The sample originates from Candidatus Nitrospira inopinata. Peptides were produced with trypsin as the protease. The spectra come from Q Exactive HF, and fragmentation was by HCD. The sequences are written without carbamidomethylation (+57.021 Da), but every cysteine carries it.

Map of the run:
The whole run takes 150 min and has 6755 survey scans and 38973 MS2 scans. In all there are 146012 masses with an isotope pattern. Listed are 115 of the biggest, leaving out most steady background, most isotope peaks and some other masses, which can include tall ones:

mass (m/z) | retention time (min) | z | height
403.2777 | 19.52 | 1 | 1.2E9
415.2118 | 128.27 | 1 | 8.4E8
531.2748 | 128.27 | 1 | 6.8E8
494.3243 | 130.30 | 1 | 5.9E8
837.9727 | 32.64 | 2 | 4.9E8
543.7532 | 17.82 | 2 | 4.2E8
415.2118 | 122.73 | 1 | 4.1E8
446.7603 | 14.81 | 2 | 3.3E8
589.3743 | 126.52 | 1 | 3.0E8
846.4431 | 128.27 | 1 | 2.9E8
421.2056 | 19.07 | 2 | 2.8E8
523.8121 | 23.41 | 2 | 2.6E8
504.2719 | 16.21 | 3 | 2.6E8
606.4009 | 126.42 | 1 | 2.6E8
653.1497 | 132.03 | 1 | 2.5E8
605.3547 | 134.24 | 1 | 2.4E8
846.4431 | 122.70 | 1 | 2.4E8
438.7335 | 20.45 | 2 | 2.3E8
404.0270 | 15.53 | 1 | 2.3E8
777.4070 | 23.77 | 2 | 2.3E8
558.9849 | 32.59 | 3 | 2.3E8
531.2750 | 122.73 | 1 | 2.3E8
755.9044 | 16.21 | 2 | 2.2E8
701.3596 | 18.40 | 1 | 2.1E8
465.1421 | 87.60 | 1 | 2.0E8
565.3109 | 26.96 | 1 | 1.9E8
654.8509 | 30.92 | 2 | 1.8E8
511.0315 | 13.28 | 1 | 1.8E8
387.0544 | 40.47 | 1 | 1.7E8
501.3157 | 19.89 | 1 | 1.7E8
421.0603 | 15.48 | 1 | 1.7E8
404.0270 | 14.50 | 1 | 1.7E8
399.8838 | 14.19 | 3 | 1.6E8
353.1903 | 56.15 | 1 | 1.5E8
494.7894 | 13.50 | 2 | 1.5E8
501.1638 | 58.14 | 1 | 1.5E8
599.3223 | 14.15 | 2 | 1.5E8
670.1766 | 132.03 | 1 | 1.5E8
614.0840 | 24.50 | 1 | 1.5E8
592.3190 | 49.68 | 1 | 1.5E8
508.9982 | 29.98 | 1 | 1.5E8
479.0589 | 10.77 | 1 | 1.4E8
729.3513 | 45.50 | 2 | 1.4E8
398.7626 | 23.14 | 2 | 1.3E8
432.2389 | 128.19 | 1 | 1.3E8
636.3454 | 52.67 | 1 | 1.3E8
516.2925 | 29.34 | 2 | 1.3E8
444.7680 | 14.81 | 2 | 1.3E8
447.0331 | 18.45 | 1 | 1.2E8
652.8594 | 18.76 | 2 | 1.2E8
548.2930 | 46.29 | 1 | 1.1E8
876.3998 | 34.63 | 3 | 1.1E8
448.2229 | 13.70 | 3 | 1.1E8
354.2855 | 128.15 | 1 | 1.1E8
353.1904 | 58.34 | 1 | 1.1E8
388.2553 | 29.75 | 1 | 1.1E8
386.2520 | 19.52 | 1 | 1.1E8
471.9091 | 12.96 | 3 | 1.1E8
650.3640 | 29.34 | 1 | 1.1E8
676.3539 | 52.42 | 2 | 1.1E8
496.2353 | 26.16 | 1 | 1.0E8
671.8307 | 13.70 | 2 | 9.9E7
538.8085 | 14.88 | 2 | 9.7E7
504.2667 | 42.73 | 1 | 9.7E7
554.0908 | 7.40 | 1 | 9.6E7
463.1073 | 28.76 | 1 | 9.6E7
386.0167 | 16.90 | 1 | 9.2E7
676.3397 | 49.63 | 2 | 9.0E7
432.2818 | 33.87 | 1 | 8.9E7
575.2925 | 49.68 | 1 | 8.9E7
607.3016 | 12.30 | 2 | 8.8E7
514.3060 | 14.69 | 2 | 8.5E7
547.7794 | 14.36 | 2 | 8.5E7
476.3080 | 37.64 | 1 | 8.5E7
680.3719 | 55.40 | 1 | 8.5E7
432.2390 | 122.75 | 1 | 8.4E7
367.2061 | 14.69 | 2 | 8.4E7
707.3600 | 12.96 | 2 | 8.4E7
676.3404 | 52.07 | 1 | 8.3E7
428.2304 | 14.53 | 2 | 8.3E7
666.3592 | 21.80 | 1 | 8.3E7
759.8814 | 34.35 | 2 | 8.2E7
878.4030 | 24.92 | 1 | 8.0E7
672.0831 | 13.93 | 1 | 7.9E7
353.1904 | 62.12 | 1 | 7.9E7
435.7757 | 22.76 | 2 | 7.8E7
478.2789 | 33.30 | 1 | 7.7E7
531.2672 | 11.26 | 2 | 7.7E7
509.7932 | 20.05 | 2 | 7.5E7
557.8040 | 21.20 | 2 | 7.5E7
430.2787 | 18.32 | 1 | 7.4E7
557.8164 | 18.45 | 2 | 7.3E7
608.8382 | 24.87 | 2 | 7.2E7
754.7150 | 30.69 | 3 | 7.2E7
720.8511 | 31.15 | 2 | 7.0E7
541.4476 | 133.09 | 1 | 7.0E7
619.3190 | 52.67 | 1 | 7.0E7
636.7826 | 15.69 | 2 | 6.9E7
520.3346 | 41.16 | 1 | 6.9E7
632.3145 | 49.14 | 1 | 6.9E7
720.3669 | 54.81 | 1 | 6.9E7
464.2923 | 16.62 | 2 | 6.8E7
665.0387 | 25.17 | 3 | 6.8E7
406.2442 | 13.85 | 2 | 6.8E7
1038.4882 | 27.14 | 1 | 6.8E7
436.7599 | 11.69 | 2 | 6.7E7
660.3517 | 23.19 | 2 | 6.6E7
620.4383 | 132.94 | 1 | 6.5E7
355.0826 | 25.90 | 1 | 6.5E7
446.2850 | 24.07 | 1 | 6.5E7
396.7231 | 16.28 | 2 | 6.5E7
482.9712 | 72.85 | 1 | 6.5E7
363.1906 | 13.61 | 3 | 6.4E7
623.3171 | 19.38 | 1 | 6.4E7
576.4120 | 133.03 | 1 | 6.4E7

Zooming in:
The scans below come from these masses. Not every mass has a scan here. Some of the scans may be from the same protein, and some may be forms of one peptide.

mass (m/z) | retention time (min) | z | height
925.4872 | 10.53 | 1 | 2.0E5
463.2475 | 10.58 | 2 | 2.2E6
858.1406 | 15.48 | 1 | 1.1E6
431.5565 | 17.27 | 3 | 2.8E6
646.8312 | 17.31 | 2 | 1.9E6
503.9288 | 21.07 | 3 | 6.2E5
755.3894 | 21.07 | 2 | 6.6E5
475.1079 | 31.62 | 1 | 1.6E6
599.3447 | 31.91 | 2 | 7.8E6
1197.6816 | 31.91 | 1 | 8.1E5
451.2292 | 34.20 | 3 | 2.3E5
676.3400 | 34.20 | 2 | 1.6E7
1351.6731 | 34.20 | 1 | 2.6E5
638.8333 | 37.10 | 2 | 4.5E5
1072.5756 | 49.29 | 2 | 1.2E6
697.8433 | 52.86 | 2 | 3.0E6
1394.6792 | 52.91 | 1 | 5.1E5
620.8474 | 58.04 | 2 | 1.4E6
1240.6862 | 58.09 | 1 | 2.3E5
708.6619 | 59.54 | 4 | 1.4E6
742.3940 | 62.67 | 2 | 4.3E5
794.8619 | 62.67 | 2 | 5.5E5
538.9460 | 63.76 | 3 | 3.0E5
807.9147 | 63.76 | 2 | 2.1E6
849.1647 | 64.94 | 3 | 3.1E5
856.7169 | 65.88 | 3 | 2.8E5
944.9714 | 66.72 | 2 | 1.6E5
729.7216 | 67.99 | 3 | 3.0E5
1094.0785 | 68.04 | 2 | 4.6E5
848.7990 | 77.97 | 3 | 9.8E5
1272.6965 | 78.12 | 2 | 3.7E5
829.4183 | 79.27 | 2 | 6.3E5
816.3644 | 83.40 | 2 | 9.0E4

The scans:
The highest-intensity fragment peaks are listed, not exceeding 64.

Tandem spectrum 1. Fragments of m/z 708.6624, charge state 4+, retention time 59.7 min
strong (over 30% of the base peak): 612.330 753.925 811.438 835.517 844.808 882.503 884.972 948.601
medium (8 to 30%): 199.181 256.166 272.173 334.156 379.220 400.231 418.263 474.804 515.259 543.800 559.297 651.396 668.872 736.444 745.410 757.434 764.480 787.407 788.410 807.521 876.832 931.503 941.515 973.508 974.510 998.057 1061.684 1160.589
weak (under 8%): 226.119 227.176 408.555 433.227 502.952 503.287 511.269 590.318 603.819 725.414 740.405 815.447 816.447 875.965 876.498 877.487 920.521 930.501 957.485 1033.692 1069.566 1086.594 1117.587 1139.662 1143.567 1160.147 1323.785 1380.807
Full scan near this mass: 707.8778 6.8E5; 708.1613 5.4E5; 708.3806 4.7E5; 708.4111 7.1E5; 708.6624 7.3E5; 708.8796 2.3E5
Peak labels: 199.181 = internal IL-CO, 226.119 = internal PQ, 227.176 = internal IL, 379.220 = y6(2+), 408.555 = y10(3+), 418.263 = b8(2+), 474.804 = b9(2+), 502.952 = y13(3+), 503.287 = y13(3+) isotope, 543.800 = y9(2+), 590.318 = y15(3+), 603.819 = y10-NH3(2+), 612.330 = y10(2+), 668.872 = y11(2+), 725.414 = y12(2+), 736.444 = b7, 740.405 = y6-NH3, 745.410 = y13-NH3(2+), 753.925 = y13(2+), 757.434 = y6, 807.521 = a8, 811.438 = y14(2+), 835.517 = b8, 844.808 = y22(3+), 875.965 = y15-H2O(2+), 882.503 = y23(3+), 884.972 = y15(2+), 941.515 = y16(2+), 948.601 = b9, 998.057 = y17(2+), 1033.692 = a10, 1061.684 = b10, 1069.566 = y9-NH3, 1086.594 = y9, 1160.147 = y20(2+), 1323.785 = b12, 1380.807 = b13
Leading candidate: AILGRPQVLIFDGLIHSLEPSLRER via the M+2 peak
Assignment confidence: 0.99
Protein: Putative ABC-type transport system, ATPase and permease component (NITINOP_0489, A0A0S4KQ57, Candidatus Nitrospira)

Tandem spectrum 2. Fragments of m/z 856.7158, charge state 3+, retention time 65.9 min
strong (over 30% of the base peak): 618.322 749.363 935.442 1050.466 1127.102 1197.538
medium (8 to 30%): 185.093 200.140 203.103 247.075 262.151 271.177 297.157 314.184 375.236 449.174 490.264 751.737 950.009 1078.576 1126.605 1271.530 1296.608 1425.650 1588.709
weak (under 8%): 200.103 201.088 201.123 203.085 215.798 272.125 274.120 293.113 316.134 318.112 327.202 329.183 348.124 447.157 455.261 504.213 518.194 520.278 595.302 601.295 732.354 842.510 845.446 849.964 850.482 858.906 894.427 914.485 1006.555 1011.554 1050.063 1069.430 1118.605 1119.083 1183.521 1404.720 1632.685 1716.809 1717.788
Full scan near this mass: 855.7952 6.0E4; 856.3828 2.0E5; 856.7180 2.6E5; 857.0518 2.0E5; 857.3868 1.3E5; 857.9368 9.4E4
Peak labels: 185.093 = b2-H2O, 200.140 = internal AK, 201.088 = internal AE, 201.123 = internal IS, 203.085 = internal MA, 203.103 = b2, 247.075 = internal MD, 262.151 = y2, 272.125 = internal AEA, 293.113 = internal YE, 316.134 = b3-H2O, 318.112 = internal DMA, 329.183 = internal EAK, 348.124 = internal TMD, 375.236 = y3, 447.157 = internal DMAE, 449.174 = b4, 490.264 = y4, 520.278 = internal KYEV, 601.295 = y5-NH3, 618.322 = y5, 749.363 = y6, 858.906 = y13(2+), 894.427 = y14(2+), 935.442 = y7, 1050.466 = y8, 1197.538 = y9, 1271.530 = b11, 1296.608 = y10, 1425.650 = y11, 1588.709 = y12, 1632.685 = b14, 1716.809 = y13
Leading candidate: TTMDMAEAKYEVFDWMQDISR via the M+1 peak
Assignment confidence: 0.99
Protein: Putative ABC-type transport system, ATPase and permease component (NITINOP_0489, A0A0S4KQ57, Candidatus Nitrospira)

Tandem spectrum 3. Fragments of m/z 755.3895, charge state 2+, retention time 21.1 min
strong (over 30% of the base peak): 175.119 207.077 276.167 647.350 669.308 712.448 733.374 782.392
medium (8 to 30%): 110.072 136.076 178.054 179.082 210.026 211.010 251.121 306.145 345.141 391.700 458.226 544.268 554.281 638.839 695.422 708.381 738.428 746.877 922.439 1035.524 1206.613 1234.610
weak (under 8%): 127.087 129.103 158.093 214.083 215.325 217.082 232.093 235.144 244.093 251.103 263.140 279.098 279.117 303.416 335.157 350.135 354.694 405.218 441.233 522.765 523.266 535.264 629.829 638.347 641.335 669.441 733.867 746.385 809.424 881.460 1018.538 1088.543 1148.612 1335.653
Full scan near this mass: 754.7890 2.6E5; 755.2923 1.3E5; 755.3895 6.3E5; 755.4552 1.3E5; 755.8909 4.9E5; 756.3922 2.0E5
Peak labels: 136.076 = imm. Y, 158.093 = y1-NH3, 175.119 = y1, 217.082 = b2, 244.093 = internal DQ, 276.167 = y2, 345.141 = b3, 458.226 = b4, 535.264 = internal NRYT, 554.281 = b5-NH3, 638.347 = y10-H2O(2+), 638.839 = y10-NH3(2+), 647.350 = y10(2+), 746.385 = prec-H2O(2+), 746.877 = prec-NH3(2+), 922.439 = y7-NH3, 1035.524 = y8-NH3, 1088.543 = b9-NH3, 1148.612 = y9-NH3, 1206.613 = a10, 1234.610 = b10, 1335.653 = b11
Leading candidate: TDQLINRYTETR
Assignment confidence: 0.99
Protein: Putative ABC-type transport system, ATPase and permease component (NITINOP_0489, A0A0S4KQ57, Candidatus Nitrospira)

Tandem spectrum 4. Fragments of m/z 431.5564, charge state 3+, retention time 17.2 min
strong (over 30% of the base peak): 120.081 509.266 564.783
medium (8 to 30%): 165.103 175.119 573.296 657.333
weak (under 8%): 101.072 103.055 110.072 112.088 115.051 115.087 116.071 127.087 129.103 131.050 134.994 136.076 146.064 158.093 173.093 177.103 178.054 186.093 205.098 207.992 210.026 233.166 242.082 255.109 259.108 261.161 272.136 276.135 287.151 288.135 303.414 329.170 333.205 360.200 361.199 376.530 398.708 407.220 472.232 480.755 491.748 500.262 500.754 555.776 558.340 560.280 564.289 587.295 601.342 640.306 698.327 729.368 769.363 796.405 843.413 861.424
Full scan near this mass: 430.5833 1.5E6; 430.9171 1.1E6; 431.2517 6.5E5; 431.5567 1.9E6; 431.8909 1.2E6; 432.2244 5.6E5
Peak labels: 101.072 = imm. Q, 112.088 = imm. R-NH3, 120.081 = imm. F, 158.093 = y1-NH3, 175.119 = y1, 177.103 = internal GF-CO, 205.098 = internal GF, 259.108 = b2-NH3, 272.136 = y2-NH3, 276.135 = b2, 329.170 = y6(2+), 360.200 = y3, 361.199 = internal GFR, 398.708 = y7-NH3(2+), 407.220 = y7(2+), 480.755 = y8(2+), 500.262 = y9-H2O(2+), 500.754 = y9-NH3(2+), 509.266 = y9(2+), 560.280 = y5, 564.289 = y10-H2O(2+), 564.783 = y10-NH3(2+), 573.296 = y10(2+), 640.306 = y6-NH3, 657.333 = y6, 796.405 = y7-NH3
Leading candidate: FQGFRPEAANR
Assignment confidence: 0.99
Protein: Putative ABC-type transport system, ATPase and permease component (NITINOP_0489, A0A0S4KQ57, Candidatus Nitrospira)

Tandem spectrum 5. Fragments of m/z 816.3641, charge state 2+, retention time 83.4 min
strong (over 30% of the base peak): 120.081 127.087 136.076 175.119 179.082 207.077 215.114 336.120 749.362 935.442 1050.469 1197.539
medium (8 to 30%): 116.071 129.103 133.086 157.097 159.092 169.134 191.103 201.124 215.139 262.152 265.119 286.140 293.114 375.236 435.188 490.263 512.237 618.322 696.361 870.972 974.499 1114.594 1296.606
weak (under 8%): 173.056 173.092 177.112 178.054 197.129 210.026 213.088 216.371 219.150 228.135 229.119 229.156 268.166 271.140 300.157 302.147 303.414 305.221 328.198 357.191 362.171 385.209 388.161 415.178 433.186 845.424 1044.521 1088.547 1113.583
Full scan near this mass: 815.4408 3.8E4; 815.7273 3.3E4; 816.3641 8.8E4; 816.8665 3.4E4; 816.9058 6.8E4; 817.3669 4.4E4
Peak labels: 120.081 = imm. F, 136.076 = imm. Y, 159.092 = imm. W, 175.119 = y1, 179.082 = a1, 201.124 = internal IS, 207.077 = b1, 229.119 = internal EV, 262.152 = y2, 336.120 = b2, 362.171 = internal VFD, 375.236 = y3, 435.188 = b3, 490.263 = y4, 618.322 = y5, 749.362 = y6, 935.442 = y7, 1050.469 = y8, 1197.539 = y9, 1296.606 = y10
Leading candidate: [+43.0058]-YEVFDWMQDISR
Assignment confidence: 0.85
Other contenders: another sequence or form (prob. 0.15)
Protein: Putative ABC-type transport system, ATPase and permease component (NITINOP_0489, A0A0S4KQ57, Candidatus Nitrospira)

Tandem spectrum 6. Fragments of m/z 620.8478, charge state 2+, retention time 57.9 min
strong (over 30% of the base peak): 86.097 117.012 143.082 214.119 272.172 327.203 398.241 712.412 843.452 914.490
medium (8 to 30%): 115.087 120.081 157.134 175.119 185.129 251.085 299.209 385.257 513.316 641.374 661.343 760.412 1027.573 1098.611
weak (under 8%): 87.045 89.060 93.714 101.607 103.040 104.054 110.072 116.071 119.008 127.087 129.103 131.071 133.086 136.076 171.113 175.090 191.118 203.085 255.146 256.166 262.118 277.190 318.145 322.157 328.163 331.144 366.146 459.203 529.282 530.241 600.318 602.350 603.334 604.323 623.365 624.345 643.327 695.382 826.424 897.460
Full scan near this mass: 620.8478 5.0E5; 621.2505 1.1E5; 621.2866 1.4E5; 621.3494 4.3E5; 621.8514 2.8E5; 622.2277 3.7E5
Peak labels: 86.097 = imm. L/I, 104.054 = imm. M, 115.087 = a1, 143.082 = b1, 157.134 = internal AI-CO, 175.090 = internal AM-CO, 175.119 = y1, 185.129 = internal AI, 203.085 = internal AM, 214.119 = b2, 255.146 = y2-NH3, 256.166 = internal AIA, 272.172 = y2, 299.209 = a3, 327.203 = b3, 328.163 = internal AQQ, 331.144 = internal MAQ, 385.257 = y3, 398.241 = b4, 459.203 = internal MAQQ, 513.316 = y4, 529.282 = b5, 600.318 = b6, 624.345 = y5-NH3, 641.374 = y5, 695.382 = y6-NH3, 712.412 = y6, 826.424 = y7-NH3, 843.452 = y7, 897.460 = y8-NH3, 914.490 = y8, 1027.573 = y9, 1098.611 = y10
Leading candidate: [+43.0058]-VAIAMAQQLPR
Assignment confidence: 0.90
Protein: Putative ABC-type transport system, ATPase and permease component (NITINOP_0489, A0A0S4KQ57, Candidatus Nitrospira)

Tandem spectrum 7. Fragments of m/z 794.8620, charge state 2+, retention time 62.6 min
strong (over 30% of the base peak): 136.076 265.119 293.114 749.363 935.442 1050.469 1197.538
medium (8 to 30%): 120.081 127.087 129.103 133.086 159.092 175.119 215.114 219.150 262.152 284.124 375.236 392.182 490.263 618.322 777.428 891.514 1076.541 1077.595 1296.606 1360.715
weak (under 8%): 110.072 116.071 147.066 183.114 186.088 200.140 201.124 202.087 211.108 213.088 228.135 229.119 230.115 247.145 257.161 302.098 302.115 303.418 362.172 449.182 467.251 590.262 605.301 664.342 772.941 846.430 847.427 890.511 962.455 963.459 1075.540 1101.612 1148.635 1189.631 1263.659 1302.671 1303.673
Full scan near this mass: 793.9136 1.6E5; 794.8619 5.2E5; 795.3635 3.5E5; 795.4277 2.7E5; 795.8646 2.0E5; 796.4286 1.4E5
Relative to scan 5, this peptide measures about 43.00 Da lighter. Shared peaks include that scan's y3, y4, y5, y6, y7, y8, y9 and y10. Moved by the same mass: that scan's b2 to 293.114, b3 to 392.182.
Peak labels: 120.081 = imm. F, 136.076 = imm. Y, 159.092 = imm. W, 175.119 = y1, 183.114 = internal IS-H2O, 201.124 = internal IS, 211.108 = internal EV-H2O, 219.150 = internal VF-CO, 229.119 = internal EV, 247.145 = internal VF, 262.152 = y2, 265.119 = a2, 293.114 = b2, 302.115 = internal DW, 362.172 = internal VFD, 375.236 = y3, 392.182 = b3, 449.182 = internal FDW, 490.263 = y4, 590.262 = y9-H2O(2+), 618.322 = y5, 749.363 = y6, 935.442 = y7, 1050.469 = y8, 1197.538 = y9, 1296.606 = y10
Leading candidate: YEVFDWMQDISR
Assignment confidence: 0.99
Protein: Putative ABC-type transport system, ATPase and permease component (NITINOP_0489, A0A0S4KQ57, Candidatus Nitrospira)

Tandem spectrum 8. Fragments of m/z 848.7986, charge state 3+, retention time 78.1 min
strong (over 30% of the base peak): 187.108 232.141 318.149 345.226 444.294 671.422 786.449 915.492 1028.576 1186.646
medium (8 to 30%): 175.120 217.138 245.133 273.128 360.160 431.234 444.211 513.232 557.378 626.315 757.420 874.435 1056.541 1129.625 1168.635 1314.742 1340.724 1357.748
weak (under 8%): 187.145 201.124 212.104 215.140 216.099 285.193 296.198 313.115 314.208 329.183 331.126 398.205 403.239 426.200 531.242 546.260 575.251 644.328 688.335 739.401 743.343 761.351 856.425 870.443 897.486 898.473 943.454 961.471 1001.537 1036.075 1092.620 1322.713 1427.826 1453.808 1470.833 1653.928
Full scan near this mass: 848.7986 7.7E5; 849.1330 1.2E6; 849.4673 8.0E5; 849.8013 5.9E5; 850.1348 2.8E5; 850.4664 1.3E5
Peak labels: 175.120 = y1, 187.108 = b2, 187.145 = internal TI-CO, 201.124 = internal LS, 215.140 = internal TI, 216.099 = internal SQ, 217.138 = internal MI-CO, 232.141 = y2, 245.133 = internal MI, 285.193 = internal LK[+43.0058], 296.198 = internal LSL-H2O, 313.115 = internal DSQ-H2O, 314.208 = internal LSL, 318.149 = b3, 329.183 = internal SQL, 331.126 = internal DSQ, 345.226 = y3, 360.160 = internal MID, 403.239 = a4, 431.234 = b4, 444.211 = internal IDSQ, 444.294 = y4, 546.260 = b5, 557.378 = y5, 671.422 = y6, 743.343 = b7-H2O, 761.351 = b7, 786.449 = y7, 856.425 = b8-H2O, 874.435 = b8, 897.486 = y8-H2O, 898.473 = y8-NH3, 915.492 = y8, 943.454 = b9-H2O, 961.471 = b9, 1028.576 = y9, 1056.541 = b10-H2O, 1129.625 = y10, 1168.635 = y11-H2O, 1186.646 = y11, 1340.724 = b12-H2O, 1357.748 = y12, 1453.808 = y13-NH3, 1470.833 = y13, 1653.928 = y15-NH3
Leading candidate: SVMIDSQLSLLK[+43.0058]GTIEDNIVLGR
Assignment confidence: 0.90
Protein: Putative ABC-type transport system, ATPase and permease component (NITINOP_0489, A0A0S4KQ57, Candidatus Nitrospira)

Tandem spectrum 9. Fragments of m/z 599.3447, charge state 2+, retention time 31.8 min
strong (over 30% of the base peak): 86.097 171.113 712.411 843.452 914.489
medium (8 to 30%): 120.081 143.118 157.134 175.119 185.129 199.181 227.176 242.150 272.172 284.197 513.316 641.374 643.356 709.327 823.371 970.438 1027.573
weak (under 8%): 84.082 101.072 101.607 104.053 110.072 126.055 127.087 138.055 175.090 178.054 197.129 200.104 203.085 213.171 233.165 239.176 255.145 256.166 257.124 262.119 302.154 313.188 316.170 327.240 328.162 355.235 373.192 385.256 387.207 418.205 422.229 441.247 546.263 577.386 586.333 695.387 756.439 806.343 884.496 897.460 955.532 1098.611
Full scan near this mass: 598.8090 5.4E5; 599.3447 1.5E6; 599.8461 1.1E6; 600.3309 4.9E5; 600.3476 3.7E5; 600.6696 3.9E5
Against scan 6, this peptide measures about 43.01 Da lighter. Shared peaks include that scan's y3, y4, y5, y6, y7, y8, y9 and y10. Moved by the same mass: that scan's b2 to 171.113, b3 to 284.197, b4 to 355.235.
Peak labels: 86.097 = imm. L/I, 101.072 = imm. Q, 104.053 = imm. M, 143.118 = a2, 157.134 = internal AI-CO, 171.113 = b2, 175.090 = internal AM-CO, 175.119 = y1, 185.129 = internal AI, 200.104 = internal AQ, 203.085 = internal AM, 242.150 = internal QL, 255.145 = y2-NH3, 256.166 = internal AIA, 257.124 = internal QQ, 272.172 = y2, 284.197 = b3, 316.170 = internal IAM, 327.240 = a4, 328.162 = internal AQQ, 355.235 = b4, 385.256 = y3, 387.207 = internal AIAM, 422.229 = y7(2+), 441.247 = internal AQQL, 513.316 = y4, 641.374 = y5, 695.387 = y6-NH3, 712.411 = y6, 843.452 = y7, 897.460 = y8-NH3, 914.489 = y8, 1027.573 = y9, 1098.611 = y10
Leading candidate: VAIAMAQQLPR
Assignment confidence: 0.99
Protein: Putative ABC-type transport system, ATPase and permease component (NITINOP_0489, A0A0S4KQ57, Candidatus Nitrospira)

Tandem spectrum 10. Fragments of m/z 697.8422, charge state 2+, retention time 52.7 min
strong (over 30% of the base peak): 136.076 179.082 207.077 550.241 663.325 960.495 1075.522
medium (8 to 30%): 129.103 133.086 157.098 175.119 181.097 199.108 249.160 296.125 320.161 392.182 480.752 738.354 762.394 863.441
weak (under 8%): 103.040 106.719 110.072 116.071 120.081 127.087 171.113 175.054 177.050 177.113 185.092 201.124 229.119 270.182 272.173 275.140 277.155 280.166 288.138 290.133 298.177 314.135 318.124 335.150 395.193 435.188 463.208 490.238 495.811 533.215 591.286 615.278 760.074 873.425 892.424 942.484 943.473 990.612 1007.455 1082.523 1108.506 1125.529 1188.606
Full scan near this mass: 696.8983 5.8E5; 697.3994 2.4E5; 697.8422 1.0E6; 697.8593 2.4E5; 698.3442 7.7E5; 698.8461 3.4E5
Peak labels: 136.076 = imm. Y, 171.113 = internal PT-CO, 175.119 = y1, 179.082 = a1, 181.097 = internal PT-H2O, 199.108 = internal PT, 201.124 = internal TV, 207.077 = b1, 229.119 = internal ID, 280.166 = internal PTV-H2O, 296.125 = internal DPT-H2O, 298.177 = internal PTV, 314.135 = internal DPT, 318.124 = y2-NH3, 320.161 = b2, 335.150 = y2, 435.188 = b3, 463.208 = y3, 480.752 = y8(2+), 533.215 = y4-NH3, 550.241 = y4, 615.278 = b5-H2O, 663.325 = y5, 762.394 = y6, 863.441 = y7, 942.484 = y8-H2O, 943.473 = y8-NH3, 960.495 = y8, 1075.522 = y9, 1188.606 = y10
Leading candidate: [+43.0058]-YIDPTVLSQCR
Assignment confidence: 0.90
Protein: Putative ABC-type transport system, ATPase and permease component (NITINOP_0489, A0A0S4KQ57, Candidatus Nitrospira)

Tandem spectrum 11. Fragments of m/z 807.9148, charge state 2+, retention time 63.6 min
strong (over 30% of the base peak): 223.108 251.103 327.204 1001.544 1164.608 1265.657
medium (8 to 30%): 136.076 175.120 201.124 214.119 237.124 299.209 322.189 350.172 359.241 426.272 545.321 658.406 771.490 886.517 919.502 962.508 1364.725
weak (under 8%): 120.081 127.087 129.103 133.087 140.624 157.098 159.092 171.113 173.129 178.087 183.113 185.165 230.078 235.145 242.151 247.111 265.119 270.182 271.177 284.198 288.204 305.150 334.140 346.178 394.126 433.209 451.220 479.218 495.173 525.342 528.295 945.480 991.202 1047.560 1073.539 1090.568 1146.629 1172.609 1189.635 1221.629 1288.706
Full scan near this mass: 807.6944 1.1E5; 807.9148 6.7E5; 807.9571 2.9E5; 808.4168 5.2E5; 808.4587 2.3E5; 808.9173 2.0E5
Peak labels: 136.076 = imm. Y, 159.092 = imm. W, 173.129 = internal VT-CO, 175.120 = y1, 183.113 = internal VT-H2O, 201.124 = internal VT, 223.108 = a2, 237.124 = internal TY-CO, 251.103 = b2, 265.119 = internal TY, 271.177 = y2-NH3, 288.204 = y2, 350.172 = b3, 359.241 = y3, 394.126 = internal YDD, 433.209 = b4-H2O, 451.220 = b4, 479.218 = internal VTYD, 495.173 = internal TYDD, 528.295 = y4-NH3, 545.321 = y4, 658.406 = y5, 771.490 = y6, 886.517 = y7, 1001.544 = y8, 1164.608 = y9, 1265.657 = y10, 1364.725 = y11
Leading candidate: SYVTYDDIIWALR
Assignment confidence: 0.99
Protein: Putative ABC-type transport system, ATPase and permease component (NITINOP_0489, A0A0S4KQ57, Candidatus Nitrospira)

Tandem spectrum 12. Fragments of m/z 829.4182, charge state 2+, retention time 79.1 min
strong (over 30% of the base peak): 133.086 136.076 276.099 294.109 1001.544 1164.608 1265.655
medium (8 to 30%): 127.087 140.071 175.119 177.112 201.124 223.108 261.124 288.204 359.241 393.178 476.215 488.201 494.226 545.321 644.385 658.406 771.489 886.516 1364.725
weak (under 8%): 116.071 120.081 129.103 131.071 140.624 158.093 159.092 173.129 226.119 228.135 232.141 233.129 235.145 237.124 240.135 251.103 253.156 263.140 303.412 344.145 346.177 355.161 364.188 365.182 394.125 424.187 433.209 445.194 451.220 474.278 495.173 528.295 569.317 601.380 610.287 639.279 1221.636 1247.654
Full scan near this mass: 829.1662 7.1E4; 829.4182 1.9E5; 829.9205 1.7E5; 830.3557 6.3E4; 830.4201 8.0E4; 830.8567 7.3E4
Relative to scan 11, this peptide measures about 43.01 Da heavier. Shared peaks include that scan's y4, y5, y6, y7, y8, y9, y10 and y11. Shifted by that mass: scan 11's b2 to 294.109, b3 to 393.178, b4 to 494.226.
Peak labels: 136.076 = imm. Y, 158.093 = y1-NH3, 159.092 = imm. W, 173.129 = internal VT-CO, 175.119 = y1, 201.124 = internal VT, 235.145 = internal YV-CO, 263.140 = internal YV, 276.099 = b2-H2O, 288.204 = y2, 294.109 = b2, 344.145 = internal DDI, 346.177 = internal YVT-H2O, 359.241 = y3, 364.188 = internal YVT, 365.182 = a3, 393.178 = b3, 394.125 = internal YDD, 476.215 = b4-H2O, 494.226 = b4, 495.173 = internal TYDD, 528.295 = y4-NH3, 545.321 = y4, 639.279 = b5-H2O, 658.406 = y5, 771.489 = y6, 886.516 = y7, 1001.544 = y8, 1164.608 = y9, 1247.654 = y10-H2O, 1265.655 = y10, 1364.725 = y11
Leading candidate: [+43.0058]-SYVTYDDIIWALR
Assignment confidence: 0.90
Protein: Putative ABC-type transport system, ATPase and permease component (NITINOP_0489, A0A0S4KQ57, Candidatus Nitrospira)

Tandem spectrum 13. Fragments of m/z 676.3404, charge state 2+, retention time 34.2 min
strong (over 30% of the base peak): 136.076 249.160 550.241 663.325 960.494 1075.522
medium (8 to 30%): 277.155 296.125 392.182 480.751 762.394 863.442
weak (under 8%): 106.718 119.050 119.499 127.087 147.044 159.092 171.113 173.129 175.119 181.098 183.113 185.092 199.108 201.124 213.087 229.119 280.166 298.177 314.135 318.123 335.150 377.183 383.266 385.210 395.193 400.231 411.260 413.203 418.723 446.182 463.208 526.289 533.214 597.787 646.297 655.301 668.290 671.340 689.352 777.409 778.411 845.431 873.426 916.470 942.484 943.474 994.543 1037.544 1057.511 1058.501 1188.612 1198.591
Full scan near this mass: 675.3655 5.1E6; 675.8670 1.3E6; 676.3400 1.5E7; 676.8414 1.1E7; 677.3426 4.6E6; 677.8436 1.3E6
Compared with scan 10, the neutral mass is about 43.00 Da lighter. Recurring here: that scan's y4, y5, y6, y7, y8, y8(2+), y9 and y10. Moved by the same mass: that scan's b2 to 277.155, b3 to 392.182.
Peak labels: 136.076 = imm. Y, 171.113 = internal PT-CO, 173.129 = internal TV-CO, 175.119 = y1, 181.098 = internal PT-H2O, 183.113 = internal TV-H2O, 185.092 = internal DP-CO, 199.108 = internal PT, 201.124 = internal TV, 213.087 = internal DP, 229.119 = internal ID, 249.160 = a2, 277.155 = b2, 280.166 = internal PTV-H2O, 296.125 = internal DPT-H2O, 298.177 = internal PTV, 314.135 = internal DPT, 318.123 = y2-NH3, 335.150 = y2, 392.182 = b3, 411.260 = internal PTVL, 413.203 = internal DPTV, 446.182 = y3-NH3, 463.208 = y3, 480.751 = y8(2+), 533.214 = y4-NH3, 550.241 = y4, 646.297 = y5-NH3, 663.325 = y5, 671.340 = b6-H2O, 689.352 = b6, 762.394 = y6, 845.431 = y7-H2O, 863.442 = y7, 942.484 = y8-H2O, 943.474 = y8-NH3, 960.494 = y8, 1057.511 = y9-H2O, 1058.501 = y9-NH3, 1075.522 = y9, 1188.612 = y10
Leading candidate: YIDPTVLSQCR
Assignment confidence: 0.99
Protein: Putative ABC-type transport system, ATPase and permease component (NITINOP_0489, A0A0S4KQ57, Candidatus Nitrospira)

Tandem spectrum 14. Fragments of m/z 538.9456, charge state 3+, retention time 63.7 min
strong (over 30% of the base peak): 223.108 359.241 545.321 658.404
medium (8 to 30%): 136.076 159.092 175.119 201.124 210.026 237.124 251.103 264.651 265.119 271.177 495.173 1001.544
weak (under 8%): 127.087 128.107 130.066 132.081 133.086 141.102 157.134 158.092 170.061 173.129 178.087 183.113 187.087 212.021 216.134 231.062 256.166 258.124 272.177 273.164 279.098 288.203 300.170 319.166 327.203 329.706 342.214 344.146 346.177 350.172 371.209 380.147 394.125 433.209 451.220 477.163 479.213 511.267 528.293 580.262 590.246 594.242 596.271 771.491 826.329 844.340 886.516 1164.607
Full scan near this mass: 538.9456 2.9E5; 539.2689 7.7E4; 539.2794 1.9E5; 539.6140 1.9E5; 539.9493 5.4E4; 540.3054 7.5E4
Same neutral mass as scan 11, in a different charge state and at about the same time. Shared peaks include scan 11's y2, y3, y4, y5, y6, y7, y8 and y9.
Peak labels: 136.076 = imm. Y, 158.092 = y1-NH3, 159.092 = imm. W, 173.129 = internal VT-CO, 175.119 = y1, 183.113 = internal VT-H2O, 201.124 = internal VT, 223.108 = a2, 231.062 = internal DD, 237.124 = internal TY-CO, 251.103 = b2, 258.124 = internal WA, 264.651 = y4-NH3(2+), 265.119 = internal TY, 271.177 = y2-NH3, 272.177 = internal IW-CO, 273.164 = y4(2+), 279.098 = internal YD, 288.203 = y2, 300.170 = internal IW, 329.706 = y5(2+), 342.214 = y3-NH3, 344.146 = internal DDI, 350.172 = b3, 359.241 = y3, 371.209 = internal IWA, 380.147 = internal TYD, 394.125 = internal YDD, 433.209 = b4-H2O, 451.220 = b4, 479.213 = internal VTYD, 495.173 = internal TYDD, 528.293 = y4-NH3, 545.321 = y4, 596.271 = b5-H2O, 658.404 = y5, 771.491 = y6, 826.329 = b7-H2O, 844.340 = b7, 886.516 = y7, 1001.544 = y8, 1164.607 = y9
Leading candidate: SYVTYDDIIWALR
Assignment confidence: 0.99
Protein: Putative ABC-type transport system, ATPase and permease component (NITINOP_0489, A0A0S4KQ57, Candidatus Nitrospira)

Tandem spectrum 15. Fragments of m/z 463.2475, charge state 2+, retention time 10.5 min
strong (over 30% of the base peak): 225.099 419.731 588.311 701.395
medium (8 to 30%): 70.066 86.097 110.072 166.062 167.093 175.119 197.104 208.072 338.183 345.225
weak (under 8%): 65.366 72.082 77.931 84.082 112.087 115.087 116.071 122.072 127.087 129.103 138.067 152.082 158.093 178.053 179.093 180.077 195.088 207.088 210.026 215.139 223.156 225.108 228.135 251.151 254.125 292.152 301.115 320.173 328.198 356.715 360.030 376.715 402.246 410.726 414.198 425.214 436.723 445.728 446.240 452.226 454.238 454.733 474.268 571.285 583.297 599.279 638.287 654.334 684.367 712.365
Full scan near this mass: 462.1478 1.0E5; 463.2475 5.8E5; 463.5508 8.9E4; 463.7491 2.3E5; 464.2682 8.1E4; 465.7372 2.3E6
Peak labels: 86.097 = imm. L/I, 110.072 = imm. H, 112.087 = imm. R-NH3, 158.093 = y1-NH3, 175.119 = y1, 197.104 = a2, 207.088 = b2-H2O, 223.156 = internal HL-CO, 225.099 = b2, 228.135 = internal LN, 251.151 = internal HL, 301.115 = internal NEG, 320.173 = b3-H2O, 328.198 = y3-NH3, 338.183 = b3, 345.225 = y3, 410.726 = y7-H2O(2+), 414.198 = internal LNEG, 419.731 = y7(2+), 452.226 = b4, 454.238 = prec-H2O(2+), 454.733 = prec-NH3(2+), 474.268 = y4, 571.285 = y5-NH3, 588.311 = y5, 638.287 = b6, 684.367 = y6-NH3, 701.395 = y6
Leading candidate: SHLNEGIR
Assignment confidence: 0.99
Protein: Putative ABC-type transport system, ATPase and permease component (NITINOP_0489, A0A0S4KQ57, Candidatus Nitrospira)

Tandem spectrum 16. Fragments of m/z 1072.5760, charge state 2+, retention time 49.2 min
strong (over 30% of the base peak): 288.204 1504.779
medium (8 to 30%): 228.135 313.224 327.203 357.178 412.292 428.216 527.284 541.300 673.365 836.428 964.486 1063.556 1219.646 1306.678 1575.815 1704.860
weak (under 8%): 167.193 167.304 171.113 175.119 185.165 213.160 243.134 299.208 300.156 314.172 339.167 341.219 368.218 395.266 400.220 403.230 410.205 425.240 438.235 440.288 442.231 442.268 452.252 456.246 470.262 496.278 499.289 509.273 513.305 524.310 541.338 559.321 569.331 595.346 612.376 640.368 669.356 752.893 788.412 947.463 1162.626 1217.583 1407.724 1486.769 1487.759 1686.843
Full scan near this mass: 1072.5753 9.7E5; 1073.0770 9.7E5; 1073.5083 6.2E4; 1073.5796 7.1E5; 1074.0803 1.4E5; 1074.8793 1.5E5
Peak labels: 171.113 = internal LG, 175.119 = y1, 185.165 = a2, 213.160 = b2, 228.135 = internal VQ, 243.134 = internal LE, 288.204 = y2, 299.208 = a4, 300.156 = internal GLE, 314.172 = internal LEA, 327.203 = b4, 341.219 = internal LGGL, 357.178 = internal GGLE, 403.230 = y3, 412.292 = a5, 440.288 = b5, 442.231 = internal PTSGV, 541.300 = internal PTSGVV, 541.338 = a6, 559.321 = y5, 569.331 = b6, 612.376 = a7, 640.368 = b7, 673.365 = y6, 752.893 = y14(2+), 788.412 = y15(2+), 836.428 = y7, 947.463 = y8-NH3, 964.486 = y8, 1063.556 = y9, 1162.626 = y10, 1219.646 = y11, 1306.678 = y12, 1407.724 = y13, 1486.769 = y14-H2O, 1487.759 = y14-NH3, 1504.779 = y14, 1575.815 = y15, 1686.843 = y16-H2O, 1704.860 = y16
Leading candidate: VLGGLEAPTSGVVQYNGVDLR
Assignment confidence: 0.99
Protein: Putative ABC-type transport system, ATPase and permease component (NITINOP_0489, A0A0S4KQ57, Candidatus Nitrospira)

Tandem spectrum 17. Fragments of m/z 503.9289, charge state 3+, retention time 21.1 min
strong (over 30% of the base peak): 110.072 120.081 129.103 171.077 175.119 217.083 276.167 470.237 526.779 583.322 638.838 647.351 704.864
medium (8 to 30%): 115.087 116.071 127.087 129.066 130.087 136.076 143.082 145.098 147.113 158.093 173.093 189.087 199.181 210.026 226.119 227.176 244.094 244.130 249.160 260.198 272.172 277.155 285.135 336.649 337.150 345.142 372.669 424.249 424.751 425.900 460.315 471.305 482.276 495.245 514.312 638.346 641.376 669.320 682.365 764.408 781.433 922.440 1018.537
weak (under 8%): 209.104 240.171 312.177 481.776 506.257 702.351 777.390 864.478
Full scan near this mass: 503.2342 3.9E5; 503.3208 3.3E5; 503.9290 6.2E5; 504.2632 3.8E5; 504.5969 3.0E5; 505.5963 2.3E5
Same neutral mass as scan 3, at another charge and at about the same time. The peaks in common include that scan's b2, b3, y1, y2 and y10(2+).
Peak labels: 136.076 = imm. Y, 158.093 = y1-NH3, 175.119 = y1, 189.087 = a2, 199.181 = internal LI-CO, 217.083 = b2, 227.176 = internal LI, 244.094 = internal DQ, 276.167 = y2, 345.142 = b3, 470.237 = y7(2+), 506.257 = y4, 526.779 = y8(2+), 583.322 = y9(2+), 638.346 = y10-H2O(2+), 638.838 = y10-NH3(2+), 647.351 = y10(2+), 669.320 = y5, 704.864 = y11(2+), 922.440 = y7-NH3
Leading candidate: TDQLINRYTETR
Assignment confidence: 0.99
Protein: Putative ABC-type transport system, ATPase and permease component (NITINOP_0489, A0A0S4KQ57, Candidatus Nitrospira)

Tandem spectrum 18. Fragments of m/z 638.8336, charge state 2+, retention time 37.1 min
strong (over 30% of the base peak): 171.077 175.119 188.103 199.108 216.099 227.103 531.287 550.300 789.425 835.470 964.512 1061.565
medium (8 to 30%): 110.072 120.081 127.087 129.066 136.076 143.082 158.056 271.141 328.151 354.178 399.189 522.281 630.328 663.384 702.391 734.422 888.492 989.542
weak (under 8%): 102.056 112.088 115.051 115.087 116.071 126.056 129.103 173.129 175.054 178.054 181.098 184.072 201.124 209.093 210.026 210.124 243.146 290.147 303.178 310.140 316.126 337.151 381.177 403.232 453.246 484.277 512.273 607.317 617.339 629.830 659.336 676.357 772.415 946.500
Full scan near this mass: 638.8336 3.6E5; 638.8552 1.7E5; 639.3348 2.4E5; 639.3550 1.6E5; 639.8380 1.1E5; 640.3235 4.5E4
Peak labels: 102.056 = imm. E, 112.088 = imm. R-NH3, 120.081 = imm. F, 175.119 = y1, 181.098 = internal TP-H2O, 188.103 = a2, 199.108 = internal TP, 209.093 = internal PE-H2O, 216.099 = b2, 227.103 = internal PE, 290.147 = y2, 310.140 = internal TPE-H2O, 328.151 = internal TPE, 399.189 = internal PETA, 403.232 = y3, 512.273 = internal PETAI, 522.281 = y9-H2O(2+), 531.287 = y9(2+), 550.300 = y4, 629.830 = prec-H2O(2+), 663.384 = y5, 734.422 = y6, 835.470 = y7, 946.500 = y8-H2O, 964.512 = y8, 1061.565 = y9
Leading candidate: NTPETAIFLDR
Assignment confidence: 0.99
Protein: Tetracenomycin polyketide synthesis 8-O-methyl transferase TcmO (tcmO, A0A0S4KWI4, Candidatus Nitrospira)

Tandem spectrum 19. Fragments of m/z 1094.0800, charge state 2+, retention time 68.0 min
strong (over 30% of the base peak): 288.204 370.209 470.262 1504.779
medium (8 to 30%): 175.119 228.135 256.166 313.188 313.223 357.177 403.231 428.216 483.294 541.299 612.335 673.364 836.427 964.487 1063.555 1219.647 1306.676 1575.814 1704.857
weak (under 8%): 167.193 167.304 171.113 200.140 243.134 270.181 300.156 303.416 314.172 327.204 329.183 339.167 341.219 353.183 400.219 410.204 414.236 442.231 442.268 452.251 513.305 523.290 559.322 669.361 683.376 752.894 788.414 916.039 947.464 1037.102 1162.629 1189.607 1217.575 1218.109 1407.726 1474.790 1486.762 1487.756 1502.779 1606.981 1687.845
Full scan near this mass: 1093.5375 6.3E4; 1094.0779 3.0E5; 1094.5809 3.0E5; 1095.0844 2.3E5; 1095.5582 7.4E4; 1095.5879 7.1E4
Relative to scan 16, the neutral mass is about 43.01 Da heavier. Shared peaks include that scan's y11, y12, y13, y14, y14(2+), y15, y15(2+) and y16. Moved by the same mass: scan 16's b2 to 256.166, b4 to 370.209, b5 to 483.294, b6 to 612.335, b7 to 683.376.
Peak labels: 171.113 = internal LG, 175.119 = y1, 200.140 = internal VQ-CO, 228.135 = internal VQ, 243.134 = internal LE, 256.166 = b2, 288.204 = y2, 300.156 = internal GLE, 313.188 = b3, 314.172 = internal LEA, 327.204 = internal VVQ, 341.219 = internal LGGL, 357.177 = internal GGLE, 370.209 = b4, 403.231 = y3, 442.231 = internal PTSGV, 483.294 = b5, 541.299 = internal PTSGVV, 559.322 = y5, 612.335 = b6, 673.364 = y6, 683.376 = b7, 752.894 = y14(2+), 788.414 = y15(2+), 836.427 = y7, 947.464 = y8-NH3, 964.487 = y8, 1063.555 = y9, 1162.629 = y10, 1219.647 = y11, 1306.676 = y12, 1407.726 = y13, 1486.762 = y14-H2O, 1487.756 = y14-NH3, 1504.779 = y14, 1575.814 = y15, 1687.845 = y16-NH3, 1704.857 = y16
Leading candidate: [+43.0058]-VLGGLEAPTSGVVQYNGVDLR
Assignment confidence: 0.90
Protein: Putative ABC-type transport system, ATPase and permease component (NITINOP_0489, A0A0S4KQ57, Candidatus Nitrospira)

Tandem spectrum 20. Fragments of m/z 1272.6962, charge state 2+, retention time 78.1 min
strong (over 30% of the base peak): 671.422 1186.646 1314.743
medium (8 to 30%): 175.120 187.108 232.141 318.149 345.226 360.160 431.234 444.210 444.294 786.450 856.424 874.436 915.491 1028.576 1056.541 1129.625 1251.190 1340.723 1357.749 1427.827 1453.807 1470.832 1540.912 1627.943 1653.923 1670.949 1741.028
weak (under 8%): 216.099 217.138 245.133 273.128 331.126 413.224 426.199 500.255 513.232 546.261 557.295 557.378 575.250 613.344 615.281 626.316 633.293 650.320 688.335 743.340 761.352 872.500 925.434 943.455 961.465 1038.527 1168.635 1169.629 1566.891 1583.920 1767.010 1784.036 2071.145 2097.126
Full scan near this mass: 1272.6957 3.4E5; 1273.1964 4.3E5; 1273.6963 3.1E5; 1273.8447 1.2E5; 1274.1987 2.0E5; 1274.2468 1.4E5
The same neutral mass as scan 8, in a different charge state and at about the same time. Shared peaks include that scan's y6, y7, y8, y9, y10, y11, y12 and y13.
Peak labels: 175.120 = y1, 187.108 = b2, 216.099 = internal SQ, 217.138 = internal MI-CO, 232.141 = y2, 245.133 = internal MI, 318.149 = b3, 331.126 = internal DSQ, 345.226 = y3, 360.160 = internal MID, 413.224 = b4-H2O, 431.234 = b4, 444.210 = internal IDSQ, 444.294 = y4, 546.261 = b5, 557.378 = y5, 615.281 = b6-H2O, 633.293 = b6, 671.422 = y6, 743.340 = b7-H2O, 761.352 = b7, 786.450 = y7, 856.424 = b8-H2O, 874.436 = b8, 915.491 = y8, 943.455 = b9-H2O, 961.465 = b9, 1028.576 = y9, 1056.541 = b10-H2O, 1129.625 = y10, 1168.635 = y11-H2O, 1169.629 = b11-H2O, 1186.646 = y11, 1340.723 = b12-H2O, 1357.749 = y12, 1453.807 = y13-NH3, 1470.832 = y13, 1566.891 = y14-NH3, 1583.920 = y14, 1653.923 = y15-NH3, 1670.949 = y15, 1767.010 = y16-NH3, 1784.036 = y16, 2097.126 = y19-NH3
Leading candidate: SVMIDSQLSLLK[+43.0058]GTIEDNIVLGR
Assignment confidence: 0.90
Protein: Putative ABC-type transport system, ATPase and permease component (NITINOP_0489, A0A0S4KQ57, Candidatus Nitrospira)

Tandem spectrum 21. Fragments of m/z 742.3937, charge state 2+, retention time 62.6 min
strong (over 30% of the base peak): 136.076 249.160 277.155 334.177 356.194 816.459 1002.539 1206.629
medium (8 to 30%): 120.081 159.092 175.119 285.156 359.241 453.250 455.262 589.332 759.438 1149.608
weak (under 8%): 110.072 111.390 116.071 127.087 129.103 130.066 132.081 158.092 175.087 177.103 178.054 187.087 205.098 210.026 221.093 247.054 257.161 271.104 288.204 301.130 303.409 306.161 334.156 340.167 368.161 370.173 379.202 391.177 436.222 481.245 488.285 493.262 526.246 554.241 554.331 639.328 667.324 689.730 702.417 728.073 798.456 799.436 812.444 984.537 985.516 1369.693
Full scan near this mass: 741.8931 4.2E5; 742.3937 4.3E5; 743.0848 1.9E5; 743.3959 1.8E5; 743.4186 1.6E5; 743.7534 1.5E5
Peak labels: 120.081 = imm. F, 136.076 = imm. Y, 158.092 = y1-NH3, 159.092 = imm. W, 175.119 = y1, 177.103 = internal GF-CO, 205.098 = internal GF, 221.093 = internal YG, 249.160 = a2, 277.155 = b2, 288.204 = y2, 301.130 = internal WGG, 306.161 = internal FW-CO, 334.156 = internal FW, 334.177 = b3, 359.241 = y3, 368.161 = internal YGF, 391.177 = internal GFW, 453.250 = a4, 481.245 = b4, 488.285 = y4, 493.262 = y9-NH3(2+), 554.241 = internal YGFW, 589.332 = y5, 639.328 = a5, 667.324 = b5, 702.417 = y6, 759.438 = y7, 798.456 = y8-H2O, 799.436 = y8-NH3, 816.459 = y8, 984.537 = y9-H2O, 985.516 = y9-NH3, 1002.539 = y9, 1149.608 = y10, 1206.629 = y11, 1369.693 = y12
Leading candidate: LYGFWGGLTEALR via the M+1 peak
Assignment confidence: 0.99
Protein: Tetracenomycin polyketide synthesis 8-O-methyl transferase TcmO (tcmO, A0A0S4KWI4, Candidatus Nitrospira)

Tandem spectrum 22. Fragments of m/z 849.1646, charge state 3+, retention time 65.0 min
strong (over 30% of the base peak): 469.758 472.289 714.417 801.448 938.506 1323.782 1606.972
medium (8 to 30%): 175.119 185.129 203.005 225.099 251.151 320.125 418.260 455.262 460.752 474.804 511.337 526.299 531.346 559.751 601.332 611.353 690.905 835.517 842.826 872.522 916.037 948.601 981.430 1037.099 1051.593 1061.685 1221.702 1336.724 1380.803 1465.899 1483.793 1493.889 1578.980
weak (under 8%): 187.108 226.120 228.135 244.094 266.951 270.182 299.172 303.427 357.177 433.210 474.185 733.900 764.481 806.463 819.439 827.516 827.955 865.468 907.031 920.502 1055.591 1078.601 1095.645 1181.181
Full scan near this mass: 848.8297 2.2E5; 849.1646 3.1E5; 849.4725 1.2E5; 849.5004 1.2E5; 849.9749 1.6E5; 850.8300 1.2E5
Peak labels: 175.119 = y1, 185.129 = b2, 225.099 = internal HS, 226.120 = internal PQ, 228.135 = y4-NH3(2+), 251.151 = internal IH, 320.125 = internal FDG, 418.260 = b8(2+), 433.210 = internal IFDG, 455.262 = y4-NH3, 460.752 = y8-H2O(2+), 469.758 = y8(2+), 472.289 = y4, 474.804 = b9(2+), 511.337 = b5, 526.299 = y9(2+), 531.346 = b10(2+), 601.332 = y5, 611.353 = y11(2+), 690.905 = b13(2+), 714.417 = y6, 801.448 = y7, 835.517 = b8, 842.826 = prec-H2O(3+), 872.522 = b16(2+), 907.031 = b17-H2O(2+), 916.037 = b17(2+), 920.502 = y8-H2O, 938.506 = y8, 948.601 = b9, 1037.099 = b19(2+), 1051.593 = y9, 1061.685 = b10, 1221.702 = y11, 1323.782 = b12, 1336.724 = y12, 1380.803 = b13, 1465.899 = a14, 1483.793 = y13, 1493.889 = b14, 1578.980 = a15, 1606.972 = b15
Leading candidate: AILGRPQVLIFDGLIHSLEPSLR via the M+1 peak
Assignment confidence: 0.99
Protein: Putative ABC-type transport system, ATPase and permease component (NITINOP_0489, A0A0S4KQ57, Candidatus Nitrospira)

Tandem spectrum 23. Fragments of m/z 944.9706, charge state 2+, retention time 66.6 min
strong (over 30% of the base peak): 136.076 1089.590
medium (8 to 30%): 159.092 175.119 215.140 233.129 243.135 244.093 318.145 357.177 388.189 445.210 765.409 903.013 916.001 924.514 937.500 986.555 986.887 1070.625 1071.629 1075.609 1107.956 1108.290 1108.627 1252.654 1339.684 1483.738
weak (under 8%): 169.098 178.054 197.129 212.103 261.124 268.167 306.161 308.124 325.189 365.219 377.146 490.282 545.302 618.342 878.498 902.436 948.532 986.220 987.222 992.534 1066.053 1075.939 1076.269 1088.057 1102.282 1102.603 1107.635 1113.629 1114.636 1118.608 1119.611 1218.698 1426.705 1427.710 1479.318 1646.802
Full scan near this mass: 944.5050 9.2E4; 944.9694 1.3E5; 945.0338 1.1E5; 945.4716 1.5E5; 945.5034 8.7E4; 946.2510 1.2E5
Peak labels: 136.076 = imm. Y, 175.119 = y1, 212.103 = internal PN, 215.140 = a2, 233.129 = internal YP-CO, 243.135 = b2, 261.124 = internal YP, 306.161 = y2, 308.124 = internal YGS, 325.189 = internal PNL, 388.189 = b3-H2O, 445.210 = b4-H2O, 490.282 = y4, 545.302 = y9(2+), 618.342 = y5, 765.409 = y6, 878.498 = y7, 992.534 = y8, 1089.590 = y9, 1252.654 = y10, 1339.684 = y11, 1426.705 = y12, 1427.710 = y12 isotope, 1483.738 = y13, 1646.802 = y14
Leading candidate: ELYGSSYPNLFQALMR
Assignment confidence: 0.99
Protein: Putative ABC-type transport system, ATPase and permease component (NITINOP_0489, A0A0S4KQ57, Candidatus Nitrospira)

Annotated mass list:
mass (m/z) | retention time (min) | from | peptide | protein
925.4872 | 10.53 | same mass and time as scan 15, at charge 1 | SHLNEGIR | Putative ABC-type transport system, ATPase and permease component (A0A0S4KQ57)
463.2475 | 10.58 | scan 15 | SHLNEGIR | Putative ABC-type transport system, ATPase and permease component (A0A0S4KQ57)
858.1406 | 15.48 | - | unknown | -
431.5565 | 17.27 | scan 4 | FQGFRPEAANR | Putative ABC-type transport system, ATPase and permease component (A0A0S4KQ57)
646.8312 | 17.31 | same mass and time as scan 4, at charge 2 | FQGFRPEAANR | Putative ABC-type transport system, ATPase and permease component (A0A0S4KQ57)
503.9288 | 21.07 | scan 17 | TDQLINRYTETR | Putative ABC-type transport system, ATPase and permease component (A0A0S4KQ57)
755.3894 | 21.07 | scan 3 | TDQLINRYTETR | Putative ABC-type transport system, ATPase and permease component (A0A0S4KQ57)
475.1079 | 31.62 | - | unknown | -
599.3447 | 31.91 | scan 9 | VAIAMAQQLPR | Putative ABC-type transport system, ATPase and permease component (A0A0S4KQ57)
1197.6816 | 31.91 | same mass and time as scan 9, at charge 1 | VAIAMAQQLPR | Putative ABC-type transport system, ATPase and permease component (A0A0S4KQ57)
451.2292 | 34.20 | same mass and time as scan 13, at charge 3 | YIDPTVLSQCR | Putative ABC-type transport system, ATPase and permease component (A0A0S4KQ57)
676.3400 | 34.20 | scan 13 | YIDPTVLSQCR | Putative ABC-type transport system, ATPase and permease component (A0A0S4KQ57)
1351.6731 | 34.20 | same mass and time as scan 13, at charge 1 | YIDPTVLSQCR | Putative ABC-type transport system, ATPase and permease component (A0A0S4KQ57)
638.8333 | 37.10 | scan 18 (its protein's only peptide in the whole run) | NTPETAIFLDR | tcmO (rests on one peptide)
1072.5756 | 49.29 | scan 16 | VLGGLEAPTSGVVQYNGVDLR | Putative ABC-type transport system, ATPase and permease component (A0A0S4KQ57)
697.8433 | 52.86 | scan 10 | [+43.0058]-YIDPTVLSQCR | Putative ABC-type transport system, ATPase and permease component (A0A0S4KQ57)
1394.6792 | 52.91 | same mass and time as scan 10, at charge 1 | [+43.0058]-YIDPTVLSQCR | Putative ABC-type transport system, ATPase and permease component (A0A0S4KQ57)
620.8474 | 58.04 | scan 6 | [+43.0058]-VAIAMAQQLPR | Putative ABC-type transport system, ATPase and permease component (A0A0S4KQ57)
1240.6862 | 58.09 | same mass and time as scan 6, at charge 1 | [+43.0058]-VAIAMAQQLPR | Putative ABC-type transport system, ATPase and permease component (A0A0S4KQ57)
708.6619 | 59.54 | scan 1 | AILGRPQVLIFDGLIHSLEPSLRER via the M+2 peak | Putative ABC-type transport system, ATPase and permease component (A0A0S4KQ57)
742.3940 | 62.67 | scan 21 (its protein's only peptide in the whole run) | LYGFWGGLTEALR via the M+1 peak | tcmO (rests on one peptide)
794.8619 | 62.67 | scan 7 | YEVFDWMQDISR | Putative ABC-type transport system, ATPase and permease component (A0A0S4KQ57)
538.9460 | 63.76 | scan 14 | SYVTYDDIIWALR | Putative ABC-type transport system, ATPase and permease component (A0A0S4KQ57)
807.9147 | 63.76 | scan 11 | SYVTYDDIIWALR | Putative ABC-type transport system, ATPase and permease component (A0A0S4KQ57)
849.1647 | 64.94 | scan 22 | AILGRPQVLIFDGLIHSLEPSLR via the M+1 peak | Putative ABC-type transport system, ATPase and permease component (A0A0S4KQ57)
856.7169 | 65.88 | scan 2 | TTMDMAEAKYEVFDWMQDISR via the M+1 peak | Putative ABC-type transport system, ATPase and permease component (A0A0S4KQ57)
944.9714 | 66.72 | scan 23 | ELYGSSYPNLFQALMR | Putative ABC-type transport system, ATPase and permease component (A0A0S4KQ57)
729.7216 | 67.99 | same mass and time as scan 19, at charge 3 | [+43.0058]-VLGGLEAPTSGVVQYNGVDLR | Putative ABC-type transport system, ATPase and permease component (A0A0S4KQ57)
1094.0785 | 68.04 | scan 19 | [+43.0058]-VLGGLEAPTSGVVQYNGVDLR | Putative ABC-type transport system, ATPase and permease component (A0A0S4KQ57)
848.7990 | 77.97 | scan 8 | SVMIDSQLSLLK[+43.0058]GTIEDNIVLGR | Putative ABC-type transport system, ATPase and permease component (A0A0S4KQ57)
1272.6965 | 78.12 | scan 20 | SVMIDSQLSLLK[+43.0058]GTIEDNIVLGR | Putative ABC-type transport system, ATPase and permease component (A0A0S4KQ57)
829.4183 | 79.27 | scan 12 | [+43.0058]-SYVTYDDIIWALR | Putative ABC-type transport system, ATPase and permease component (A0A0S4KQ57)
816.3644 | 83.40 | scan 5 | [+43.0058]-YEVFDWMQDISR | Putative ABC-type transport system, ATPase and permease component (A0A0S4KQ57)

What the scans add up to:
- Scans 1, 2, 3, 4, 5, 6, 7, 8, 9, 10, 11, 12, 13, 14, 15, 16, 17, 19, 20, 22 and 23: 13 peptides of Putative ABC-type transport system, ATPase and permease component (NITINOP_0489, A0A0S4KQ57, Candidatus Nitrospira). These scans cover residues 3-18, 104-114, 117-127, 191-211, 229-240, 338-345, 390-457 and 496-520 of its 558 residues.
- Scans 18 and 21: 2 peptides of Tetracenomycin polyketide synthesis 8-O-methyl transferase TcmO (tcmO, A0A0S4KWI4, Candidatus Nitrospira). These scans cover residues 79-89 and 106-118 of its 337 residues.